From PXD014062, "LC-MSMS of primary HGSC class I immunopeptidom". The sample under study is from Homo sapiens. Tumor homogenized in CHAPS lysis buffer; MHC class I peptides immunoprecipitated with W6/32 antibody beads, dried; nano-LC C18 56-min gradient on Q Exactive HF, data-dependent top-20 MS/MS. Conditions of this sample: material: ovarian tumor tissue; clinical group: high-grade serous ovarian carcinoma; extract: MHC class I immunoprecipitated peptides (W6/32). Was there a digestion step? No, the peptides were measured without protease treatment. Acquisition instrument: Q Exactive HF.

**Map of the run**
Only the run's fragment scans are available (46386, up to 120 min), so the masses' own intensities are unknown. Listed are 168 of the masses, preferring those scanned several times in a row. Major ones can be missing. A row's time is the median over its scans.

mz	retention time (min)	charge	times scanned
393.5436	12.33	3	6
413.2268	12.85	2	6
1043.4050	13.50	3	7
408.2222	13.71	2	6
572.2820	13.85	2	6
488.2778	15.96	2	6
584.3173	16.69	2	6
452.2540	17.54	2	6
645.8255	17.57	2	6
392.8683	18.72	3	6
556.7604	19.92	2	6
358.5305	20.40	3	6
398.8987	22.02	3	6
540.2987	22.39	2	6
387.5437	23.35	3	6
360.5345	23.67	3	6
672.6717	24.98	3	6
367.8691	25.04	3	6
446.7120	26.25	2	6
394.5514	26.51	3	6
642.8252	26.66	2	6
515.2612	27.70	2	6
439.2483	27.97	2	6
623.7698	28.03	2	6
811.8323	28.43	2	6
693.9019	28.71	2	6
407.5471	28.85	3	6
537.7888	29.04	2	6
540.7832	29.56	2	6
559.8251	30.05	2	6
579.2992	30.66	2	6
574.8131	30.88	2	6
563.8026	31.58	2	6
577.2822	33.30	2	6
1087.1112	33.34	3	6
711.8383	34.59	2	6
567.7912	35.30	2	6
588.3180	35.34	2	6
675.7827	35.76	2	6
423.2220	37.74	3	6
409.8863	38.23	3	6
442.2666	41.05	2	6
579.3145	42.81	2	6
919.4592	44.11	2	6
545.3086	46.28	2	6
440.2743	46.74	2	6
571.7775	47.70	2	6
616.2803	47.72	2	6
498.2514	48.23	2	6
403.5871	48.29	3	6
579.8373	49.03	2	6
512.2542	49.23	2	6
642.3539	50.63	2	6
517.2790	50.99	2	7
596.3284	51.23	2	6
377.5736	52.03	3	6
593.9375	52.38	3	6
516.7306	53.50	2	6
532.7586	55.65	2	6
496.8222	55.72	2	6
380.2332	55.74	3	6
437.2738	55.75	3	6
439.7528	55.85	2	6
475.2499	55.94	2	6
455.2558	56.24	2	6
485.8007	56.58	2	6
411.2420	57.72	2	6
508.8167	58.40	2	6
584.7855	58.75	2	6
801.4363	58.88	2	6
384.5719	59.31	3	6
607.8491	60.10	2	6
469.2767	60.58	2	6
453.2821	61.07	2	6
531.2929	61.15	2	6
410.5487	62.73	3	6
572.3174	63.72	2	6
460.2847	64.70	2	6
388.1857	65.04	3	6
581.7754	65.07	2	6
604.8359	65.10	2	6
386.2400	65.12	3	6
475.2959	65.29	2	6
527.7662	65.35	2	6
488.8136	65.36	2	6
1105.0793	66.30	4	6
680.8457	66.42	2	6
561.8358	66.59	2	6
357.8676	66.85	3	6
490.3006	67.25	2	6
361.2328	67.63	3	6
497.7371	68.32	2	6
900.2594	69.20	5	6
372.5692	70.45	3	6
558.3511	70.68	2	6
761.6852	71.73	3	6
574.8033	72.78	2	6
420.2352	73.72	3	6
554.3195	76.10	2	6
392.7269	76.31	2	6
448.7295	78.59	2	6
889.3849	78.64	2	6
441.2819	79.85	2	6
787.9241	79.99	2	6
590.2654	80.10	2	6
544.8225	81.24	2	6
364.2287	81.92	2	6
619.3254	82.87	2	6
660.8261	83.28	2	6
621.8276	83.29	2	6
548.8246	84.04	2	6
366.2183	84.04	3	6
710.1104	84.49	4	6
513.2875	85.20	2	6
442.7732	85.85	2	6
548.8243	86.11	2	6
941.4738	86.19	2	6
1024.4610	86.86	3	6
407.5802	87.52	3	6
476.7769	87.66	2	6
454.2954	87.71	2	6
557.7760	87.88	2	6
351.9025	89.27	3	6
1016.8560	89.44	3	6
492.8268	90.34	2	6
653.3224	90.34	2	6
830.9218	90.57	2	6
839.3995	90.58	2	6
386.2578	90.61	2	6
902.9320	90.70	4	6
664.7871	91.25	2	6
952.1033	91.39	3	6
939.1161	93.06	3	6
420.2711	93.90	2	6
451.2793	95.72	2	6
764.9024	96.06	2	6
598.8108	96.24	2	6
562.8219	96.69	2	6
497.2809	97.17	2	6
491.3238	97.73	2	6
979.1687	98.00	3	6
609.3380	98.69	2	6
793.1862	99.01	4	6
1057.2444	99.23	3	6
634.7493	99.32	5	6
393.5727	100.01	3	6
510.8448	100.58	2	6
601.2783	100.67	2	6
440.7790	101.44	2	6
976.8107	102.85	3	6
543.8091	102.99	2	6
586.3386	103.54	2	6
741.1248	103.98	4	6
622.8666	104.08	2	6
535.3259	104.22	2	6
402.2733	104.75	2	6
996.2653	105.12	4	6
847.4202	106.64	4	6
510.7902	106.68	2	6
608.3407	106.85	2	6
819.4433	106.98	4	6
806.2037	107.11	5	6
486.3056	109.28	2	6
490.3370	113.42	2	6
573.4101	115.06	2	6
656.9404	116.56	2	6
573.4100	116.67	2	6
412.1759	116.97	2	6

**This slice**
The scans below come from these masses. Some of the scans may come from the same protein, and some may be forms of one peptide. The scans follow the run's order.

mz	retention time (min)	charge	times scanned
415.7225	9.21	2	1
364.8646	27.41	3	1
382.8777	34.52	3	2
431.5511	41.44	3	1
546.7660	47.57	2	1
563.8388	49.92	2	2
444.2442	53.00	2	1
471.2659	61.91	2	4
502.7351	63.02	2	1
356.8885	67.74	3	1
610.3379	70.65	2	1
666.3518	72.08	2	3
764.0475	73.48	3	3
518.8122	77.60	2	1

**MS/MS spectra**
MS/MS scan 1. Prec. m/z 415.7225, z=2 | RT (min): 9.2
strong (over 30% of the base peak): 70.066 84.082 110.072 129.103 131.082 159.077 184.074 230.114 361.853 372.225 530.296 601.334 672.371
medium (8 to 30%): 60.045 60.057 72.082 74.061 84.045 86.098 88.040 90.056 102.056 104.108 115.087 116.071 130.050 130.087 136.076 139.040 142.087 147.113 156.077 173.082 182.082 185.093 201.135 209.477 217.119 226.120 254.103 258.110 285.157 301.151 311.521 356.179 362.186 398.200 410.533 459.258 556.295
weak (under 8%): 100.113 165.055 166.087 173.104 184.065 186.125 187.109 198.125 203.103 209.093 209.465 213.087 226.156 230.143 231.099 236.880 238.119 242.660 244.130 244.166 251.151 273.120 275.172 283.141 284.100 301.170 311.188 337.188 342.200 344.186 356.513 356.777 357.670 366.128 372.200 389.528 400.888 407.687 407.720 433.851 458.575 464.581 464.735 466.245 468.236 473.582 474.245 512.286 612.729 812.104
Candidate: SAAAASPQK
Reliability: almost certain, 99%
Alternatives: -
Matched peaks:
a2: 131.08
b2: 159.08
y1-H2O: 129.10
y3: 372.23
immonium P: 70.07
immonium K-NH3: 84.08
y5: 530.30
y7: 672.37
y6: 601.33
b3: 230.11
internal-AAAA: 285.16
a1: 60.05
y4: 459.26
y1: 147.11
immonium Q-NH3: 84.05
b4: 301.15
y1-NH3: 130.09
y2: 275.17
y5-H2O: 512.29
b4-H2O: 283.14
y6++: 301.17

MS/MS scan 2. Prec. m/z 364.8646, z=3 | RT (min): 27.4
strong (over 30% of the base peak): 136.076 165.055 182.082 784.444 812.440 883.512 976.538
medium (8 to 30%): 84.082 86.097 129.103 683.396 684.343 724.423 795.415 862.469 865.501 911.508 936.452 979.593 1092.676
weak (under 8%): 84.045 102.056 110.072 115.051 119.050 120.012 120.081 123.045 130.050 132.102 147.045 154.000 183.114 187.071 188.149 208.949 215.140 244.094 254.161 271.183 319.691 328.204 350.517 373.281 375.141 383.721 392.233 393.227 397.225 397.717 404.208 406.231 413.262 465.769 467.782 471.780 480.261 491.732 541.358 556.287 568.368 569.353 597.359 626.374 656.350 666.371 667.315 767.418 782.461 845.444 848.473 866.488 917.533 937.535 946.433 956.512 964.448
Candidate: KQRGVGGEVY
Reliability: almost certain, 99%
Alternatives: -
Matched peaks:
b8: 812.44
immonium Y: 136.08
y1: 182.08
a9: 883.51
a8: 784.44
immonium K-NH3: 84.08
b7: 683.40
b9: 911.51
b8-NH3: 795.42
immonium E: 102.06
b8-H2O++: 397.72
b6: 626.37
immonium E-H2O: 84.05
b5: 569.35
internal-GGE: 244.09
a5: 541.36
b7-NH3: 666.37
b3: 413.26

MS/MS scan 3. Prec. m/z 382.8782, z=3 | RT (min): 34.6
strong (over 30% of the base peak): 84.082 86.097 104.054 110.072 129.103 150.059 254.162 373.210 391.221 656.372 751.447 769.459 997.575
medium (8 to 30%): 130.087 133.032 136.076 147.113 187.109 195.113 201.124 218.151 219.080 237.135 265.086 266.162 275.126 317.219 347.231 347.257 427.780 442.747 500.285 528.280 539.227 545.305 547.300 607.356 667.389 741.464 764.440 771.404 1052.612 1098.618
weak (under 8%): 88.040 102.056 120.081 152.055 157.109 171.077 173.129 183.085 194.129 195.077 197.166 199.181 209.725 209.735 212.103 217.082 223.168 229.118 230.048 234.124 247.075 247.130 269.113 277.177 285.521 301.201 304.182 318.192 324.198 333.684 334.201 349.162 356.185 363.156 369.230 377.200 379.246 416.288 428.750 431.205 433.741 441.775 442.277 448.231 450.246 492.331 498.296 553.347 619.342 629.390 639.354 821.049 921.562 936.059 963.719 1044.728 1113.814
Candidate: RPHHKILDM
Reliability: almost certain, 99%
Alternatives: -
Matched peaks:
b2: 254.16
b5: 656.37
y1: 150.06
immonium L/I: 86.10
b6: 769.46
b6-H2O: 751.45
immonium H: 110.07
immonium M: 104.05
immonium K-NH3: 84.08
b3-H2O: 373.21
b8: 997.58
b3: 391.22
b4: 528.28
y2: 265.09
a6: 741.46
internal-LD-CO: 201.12
internal-HK: 266.16
internal-HH: 275.13
a4: 500.29
b3-H2O++: 187.11
b2-NH3: 237.14
precursor-NH3+++: 377.20
internal-LD: 229.12
b7++: 441.78
internal-HKI: 379.25
internal-HKIL: 492.33
b5-NH3: 639.35
y2-H2O: 247.08
immonium D: 88.04
internal-HH-CO: 247.13

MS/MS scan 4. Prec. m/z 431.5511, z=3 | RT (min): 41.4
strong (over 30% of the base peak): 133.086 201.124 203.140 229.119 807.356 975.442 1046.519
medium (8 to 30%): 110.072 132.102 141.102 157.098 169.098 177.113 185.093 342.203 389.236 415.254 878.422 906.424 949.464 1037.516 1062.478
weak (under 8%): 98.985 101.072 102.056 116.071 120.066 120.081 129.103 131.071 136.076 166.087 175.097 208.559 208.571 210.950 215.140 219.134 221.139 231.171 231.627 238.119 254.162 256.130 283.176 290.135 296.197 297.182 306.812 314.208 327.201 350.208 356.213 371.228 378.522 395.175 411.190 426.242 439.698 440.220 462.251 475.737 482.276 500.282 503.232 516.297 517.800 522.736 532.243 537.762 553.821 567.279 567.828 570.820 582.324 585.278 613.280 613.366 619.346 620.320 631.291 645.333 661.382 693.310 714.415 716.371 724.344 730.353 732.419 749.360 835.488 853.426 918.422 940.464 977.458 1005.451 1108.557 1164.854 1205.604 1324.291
Candidate: SPAPSHAYHGGVL
Reliability: almost certain, 99%
Alternatives: -
Matched peaks:
y1: 132.10
a2: 157.10
b2: 185.09
y10: 1037.52
b11: 1062.48
immonium H: 110.07
b3: 256.13
y11: 1108.56
y12: 1205.60
a10: 977.46
y6: 645.33
y2: 231.17
immonium Y: 136.08
y4-H2O: 327.20
b3-H2O: 238.12
b5: 440.22
y8: 853.43
b10: 1005.45
y7: 716.37
y9: 940.46
b10++: 503.23
y5: 482.28
b11-H2O++: 522.74

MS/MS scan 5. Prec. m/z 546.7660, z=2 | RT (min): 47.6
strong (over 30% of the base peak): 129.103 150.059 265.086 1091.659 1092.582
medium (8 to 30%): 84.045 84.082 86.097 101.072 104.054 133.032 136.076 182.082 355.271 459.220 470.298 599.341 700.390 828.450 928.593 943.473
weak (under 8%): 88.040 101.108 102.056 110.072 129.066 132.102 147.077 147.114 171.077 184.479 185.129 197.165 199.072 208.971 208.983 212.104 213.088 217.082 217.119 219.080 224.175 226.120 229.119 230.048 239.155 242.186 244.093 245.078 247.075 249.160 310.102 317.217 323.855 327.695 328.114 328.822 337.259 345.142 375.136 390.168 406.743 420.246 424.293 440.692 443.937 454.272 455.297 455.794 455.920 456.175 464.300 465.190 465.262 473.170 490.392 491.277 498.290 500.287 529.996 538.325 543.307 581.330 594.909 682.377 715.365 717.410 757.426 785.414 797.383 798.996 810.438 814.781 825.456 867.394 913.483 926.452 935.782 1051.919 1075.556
Candidate: KLIDETQDM
Reliability: almost certain, 99%
Alternatives: -
Matched peaks:
y1: 150.06
y2: 265.09
immonium K-NH3: 84.08
immonium M: 104.05
b3: 355.27
immonium L/I: 86.10
b8: 943.47
b7: 828.45
b5: 599.34
immonium Q: 101.07
b6: 700.39
b4: 470.30
immonium E-H2O: 84.05
b6-H2O: 682.38
b3-H2O: 337.26
b2: 242.19
immonium E: 102.06
y2-H2O: 247.08
internal-TQD: 345.14
b8-NH3: 926.45
b5-H2O: 581.33
b7-H2O: 810.44
immonium D: 88.04
a1: 101.11
y3-H2O: 375.14
b2-H2O: 224.18

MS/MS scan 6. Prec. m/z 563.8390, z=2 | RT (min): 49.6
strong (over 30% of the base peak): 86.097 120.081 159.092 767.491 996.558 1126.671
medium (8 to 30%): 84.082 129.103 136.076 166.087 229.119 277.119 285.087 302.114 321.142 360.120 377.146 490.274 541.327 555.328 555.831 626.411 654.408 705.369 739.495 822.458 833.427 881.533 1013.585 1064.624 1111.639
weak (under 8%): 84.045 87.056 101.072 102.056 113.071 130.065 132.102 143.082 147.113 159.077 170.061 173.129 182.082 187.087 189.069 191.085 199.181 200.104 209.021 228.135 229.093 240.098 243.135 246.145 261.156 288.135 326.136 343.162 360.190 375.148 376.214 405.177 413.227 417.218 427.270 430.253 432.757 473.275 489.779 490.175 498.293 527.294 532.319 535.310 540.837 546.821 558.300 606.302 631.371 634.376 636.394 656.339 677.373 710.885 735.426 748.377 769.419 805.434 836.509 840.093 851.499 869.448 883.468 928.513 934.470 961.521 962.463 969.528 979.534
Candidate: RQQKILNNL
Reliability: almost certain, 99%
Alternatives: -
Matched peaks:
precursor: 1126.67
immonium L/I: 86.10
b6: 767.49
b4: 541.33
b5: 654.41
precursor-NH3++: 555.33
a6: 739.50
immonium K-NH3: 84.08
b7: 881.53
a5: 626.41
y2-NH3: 229.12
b5-H2O: 636.39
y2: 246.15
immonium Q-NH3: 84.05
b3: 413.23
y3-NH3: 343.16
y2-H2O: 228.14
immonium Q: 101.07
b8++: 498.29
y1: 132.10
immonium N: 87.06
y3: 360.19
b7-NH3++: 432.76
b8-NH3++: 489.78
y4: 473.28
Likely interfering peptide: GTFSTVTSTVK, 2+, precursor 564.30. Ions: y1 147.11, b2 159.08, y5 535.31, y6 634.38, y7 735.43, y8 822.46, y9 969.53

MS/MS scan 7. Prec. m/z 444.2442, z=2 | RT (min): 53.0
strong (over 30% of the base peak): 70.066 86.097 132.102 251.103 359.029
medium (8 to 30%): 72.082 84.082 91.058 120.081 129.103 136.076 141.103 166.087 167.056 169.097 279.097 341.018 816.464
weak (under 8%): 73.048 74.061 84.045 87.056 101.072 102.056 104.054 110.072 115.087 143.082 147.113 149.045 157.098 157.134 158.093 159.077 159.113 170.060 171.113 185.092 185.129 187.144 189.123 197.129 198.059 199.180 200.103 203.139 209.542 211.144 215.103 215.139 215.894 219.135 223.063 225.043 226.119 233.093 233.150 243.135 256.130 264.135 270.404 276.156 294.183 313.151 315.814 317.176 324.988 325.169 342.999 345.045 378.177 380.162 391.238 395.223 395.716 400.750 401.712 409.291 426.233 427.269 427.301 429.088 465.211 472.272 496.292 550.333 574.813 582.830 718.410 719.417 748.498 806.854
Candidate: not identified

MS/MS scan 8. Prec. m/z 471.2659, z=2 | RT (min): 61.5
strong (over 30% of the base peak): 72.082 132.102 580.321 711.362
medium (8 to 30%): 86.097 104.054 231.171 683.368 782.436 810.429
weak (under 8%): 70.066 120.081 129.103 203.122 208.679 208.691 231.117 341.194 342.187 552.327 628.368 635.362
Candidate: SPRPAAMVL
Reliability: almost certain, 99%
Alternatives: -
Matched peaks:
b7: 711.36
immonium V: 72.08
b6: 580.32
y1: 132.10
immonium L/I: 86.10
a7: 683.37
immonium M: 104.05
a8: 782.44
b8: 810.43
y2: 231.17
b3: 341.19
immonium P: 70.07
internal-MV: 231.12
internal-MV-CO: 203.12
a6: 552.33

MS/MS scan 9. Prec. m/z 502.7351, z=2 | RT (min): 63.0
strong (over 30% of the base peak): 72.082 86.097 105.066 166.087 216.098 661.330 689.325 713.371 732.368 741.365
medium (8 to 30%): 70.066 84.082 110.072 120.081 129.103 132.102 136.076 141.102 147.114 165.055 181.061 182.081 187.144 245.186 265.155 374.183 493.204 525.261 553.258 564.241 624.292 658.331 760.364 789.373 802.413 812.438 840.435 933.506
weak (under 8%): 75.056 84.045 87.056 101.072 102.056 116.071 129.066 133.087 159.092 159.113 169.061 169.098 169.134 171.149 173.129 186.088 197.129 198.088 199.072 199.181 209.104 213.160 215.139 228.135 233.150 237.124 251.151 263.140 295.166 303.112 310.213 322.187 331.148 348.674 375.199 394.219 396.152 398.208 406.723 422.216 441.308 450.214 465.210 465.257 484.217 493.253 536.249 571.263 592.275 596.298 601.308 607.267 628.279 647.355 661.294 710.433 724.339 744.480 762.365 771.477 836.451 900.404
Candidate: SQMGNLHAF
Reliability: almost certain, 99%
Alternatives: -
Matched peaks:
immonium L/I: 86.10
b2: 216.10
y1: 166.09
immonium F: 120.08
y7: 789.37
y3: 374.18
immonium H: 110.07
y6: 658.33
b2-NH3: 199.07
internal-GNLH: 422.22
immonium Q: 101.07
y2: 237.12
immonium Q-NH3: 84.05
internal-MGN: 303.11
y8-NH3: 900.40
y5: 601.31
b2-H2O: 198.09
immonium N: 87.06
internal-LHA: 322.19
Likely interfering peptide: GQNRDGIVF, 2+, precursor 503.26. Ions: b2 186.09, y2 265.16, b5 571.26, b6 628.28, b7 741.37, b8 840.44

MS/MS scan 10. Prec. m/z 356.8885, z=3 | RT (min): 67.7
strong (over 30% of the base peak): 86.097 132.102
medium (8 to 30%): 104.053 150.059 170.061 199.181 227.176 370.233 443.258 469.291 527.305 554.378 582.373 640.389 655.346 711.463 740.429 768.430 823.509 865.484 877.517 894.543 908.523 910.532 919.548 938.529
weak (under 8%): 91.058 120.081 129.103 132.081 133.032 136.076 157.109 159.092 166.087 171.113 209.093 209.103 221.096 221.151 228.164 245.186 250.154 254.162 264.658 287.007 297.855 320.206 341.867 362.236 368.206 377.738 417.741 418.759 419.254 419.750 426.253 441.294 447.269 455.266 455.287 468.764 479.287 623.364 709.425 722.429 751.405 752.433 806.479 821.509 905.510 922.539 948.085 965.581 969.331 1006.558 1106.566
Candidate: RVRDIVPTL
Reliability: almost certain, 98%
Alternatives: -
Matched peaks:
immonium L/I: 86.10
y1: 132.10
b4: 527.31
y8-H2O: 894.54
b6++: 370.23
b5: 640.39
b8-H2O: 919.55
b7++: 418.76
b5-NH3: 623.36
b6-NH3: 722.43

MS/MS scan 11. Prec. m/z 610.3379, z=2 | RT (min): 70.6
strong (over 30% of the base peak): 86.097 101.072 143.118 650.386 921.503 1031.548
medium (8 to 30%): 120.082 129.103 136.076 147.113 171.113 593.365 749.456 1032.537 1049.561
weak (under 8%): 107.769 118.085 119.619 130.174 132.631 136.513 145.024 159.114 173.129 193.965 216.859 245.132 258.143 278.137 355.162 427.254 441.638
Candidate: AVQGDVGSFVLK
Reliability: almost certain, 99%
Alternatives: -
Matched peaks:
y10-H2O: 1031.55
y9: 921.50
a2: 143.12
y6: 650.39
immonium L/I: 86.10
immonium Q: 101.07
immonium F: 120.08
b2: 171.11
y1-H2O: 129.10
y10-NH3: 1032.54
y7: 749.46
y10: 1049.56
y5: 593.37
y1: 147.11

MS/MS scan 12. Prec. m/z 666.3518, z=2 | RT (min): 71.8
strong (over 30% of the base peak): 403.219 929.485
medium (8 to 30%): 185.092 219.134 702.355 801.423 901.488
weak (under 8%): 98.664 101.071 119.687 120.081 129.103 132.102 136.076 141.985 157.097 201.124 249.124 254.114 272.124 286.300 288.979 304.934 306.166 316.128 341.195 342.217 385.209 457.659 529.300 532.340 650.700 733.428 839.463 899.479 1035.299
Candidate: SPRFVDVQPSSL
Reliability: almost certain, 99%
Alternatives: -
Matched peaks:
b8: 929.49
y4: 403.22
b6: 702.36
a8: 901.49
b7: 801.42
b2: 185.09
y2: 219.13
immonium F: 120.08
internal-PSS-H2O: 254.11
y2-H2O: 201.12
internal-PSS: 272.12
a2: 157.10
immonium Q: 101.07
y3: 306.17
y4-H2O: 385.21
b3: 341.20
y1: 132.10

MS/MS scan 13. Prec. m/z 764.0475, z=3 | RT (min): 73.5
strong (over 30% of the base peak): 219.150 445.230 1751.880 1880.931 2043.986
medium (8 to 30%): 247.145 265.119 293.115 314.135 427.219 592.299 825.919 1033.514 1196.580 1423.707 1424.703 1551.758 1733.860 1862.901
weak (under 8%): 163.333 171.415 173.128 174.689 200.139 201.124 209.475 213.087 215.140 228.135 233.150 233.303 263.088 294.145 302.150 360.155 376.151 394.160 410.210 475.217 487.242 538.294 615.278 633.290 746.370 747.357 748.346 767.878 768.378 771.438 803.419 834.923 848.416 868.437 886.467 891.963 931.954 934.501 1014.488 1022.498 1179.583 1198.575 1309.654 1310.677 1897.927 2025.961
Candidate: FVYETVQNIYSAKKENIDE
Reliability: almost certain, 99%
Alternatives: -
Matched peaks:
y17: 2043.99
a2: 219.15
y15: 1751.88
y16: 1880.93
y10: 1196.58
b2: 247.15
y13: 1551.76
y12 iso1: 1424.70
y9: 1033.51
y16-H2O: 1862.90
y14++: 825.92
y12: 1423.71
y15-H2O: 1733.86
internal-YE: 293.12
internal-YE-CO: 265.12
y17-H2O: 2025.96
internal-YET: 394.16
b16-NH3: 1897.93
internal-YET-H2O: 376.15
y11: 1309.65
b3: 410.21
b15-H2O++: 891.96
y2: 263.09
y17++: 1022.50
internal-VQ: 228.14
y16-H2O++: 931.95
y6: 747.36
y13-NH3++: 767.88
internal-TV-CO: 173.13
internal-TV: 201.12
internal-AK: 200.14

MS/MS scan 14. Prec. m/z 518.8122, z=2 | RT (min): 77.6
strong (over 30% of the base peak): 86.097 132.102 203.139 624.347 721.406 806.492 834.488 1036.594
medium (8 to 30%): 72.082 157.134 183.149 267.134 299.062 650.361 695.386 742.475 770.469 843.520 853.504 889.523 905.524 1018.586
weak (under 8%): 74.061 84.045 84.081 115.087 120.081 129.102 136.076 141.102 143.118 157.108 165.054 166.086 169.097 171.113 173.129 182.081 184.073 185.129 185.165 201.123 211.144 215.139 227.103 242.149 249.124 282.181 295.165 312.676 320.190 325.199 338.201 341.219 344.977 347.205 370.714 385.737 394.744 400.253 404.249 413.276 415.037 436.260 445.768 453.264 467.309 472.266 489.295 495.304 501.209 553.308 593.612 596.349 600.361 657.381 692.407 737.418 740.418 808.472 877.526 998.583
Candidate: APRGLEPIAI
Reliability: almost certain, 99%
Alternatives: -
Matched peaks:
b7: 721.41
immonium L/I: 86.10
a8: 806.49
b6: 624.35
b8: 834.49
y2: 203.14
y1: 132.10
b9: 905.52
internal-PRGLEP: 650.36
internal-PI-CO: 183.15
a9: 877.53
internal-PI: 211.14
internal-PRGLE: 553.31
y2-H2O: 185.13
b9++: 453.26
internal-PIA: 282.18
b5: 495.30
internal-EP: 227.10
b2: 169.10
internal-GL-CO: 143.12
a2: 141.10
immonium E-H2O: 84.05
internal-GL: 171.11
y4: 413.28
a6: 596.35
b3: 325.20
a5: 467.31
b6++: 312.68
Likely interfering peptide: RPAFKGLTF, 2+, precursor 518.80. Ions: y1 166.09, y2 267.13, b4 472.27, b5 600.36, b6 657.38, b7 770.47

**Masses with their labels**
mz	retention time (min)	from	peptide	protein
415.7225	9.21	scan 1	SAAAASPQK	AKIRIN2
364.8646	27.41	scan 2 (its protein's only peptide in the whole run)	KQRGVGGEVY	BCL9L (rests on one peptide)
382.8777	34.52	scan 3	RPHHKILDM	NSUN2
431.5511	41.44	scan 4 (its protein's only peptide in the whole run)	SPAPSHAYHGGVL	ANO1 (rests on one peptide)
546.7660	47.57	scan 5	KLIDETQDM	UBR4
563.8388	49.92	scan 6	RQQKILNNL	FBXO21
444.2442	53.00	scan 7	no label	-
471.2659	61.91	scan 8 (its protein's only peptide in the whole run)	SPRPAAMVL	NTN4 (rests on one peptide)
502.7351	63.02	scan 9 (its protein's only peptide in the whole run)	SQMGNLHAF	LIN9 (rests on one peptide)
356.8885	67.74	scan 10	RVRDIVPTL	ILVBL
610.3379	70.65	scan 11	AVQGDVGSFVLK	ILVBL
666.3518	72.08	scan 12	SPRFVDVQPSSL	AHCTF1
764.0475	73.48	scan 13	FVYETVQNIYSAKKENIDE	FBXO21
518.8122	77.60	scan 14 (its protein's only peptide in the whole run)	APRGLEPIAI	AQP9 (rests on one peptide)

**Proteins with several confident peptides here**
- Scans 6 and 13: 2 peptides of F-box only protein 21 (FBXO21, O94952). These scans cover residues 174-182 and 610-628 of its 628 residues.
- Scans 10 and 11: 2 peptides of 2-hydroxyacyl-CoA lyase 2 (ILVBL, A1L0T0). These scans cover residues 181-189 and 393-404 of its 632 residues.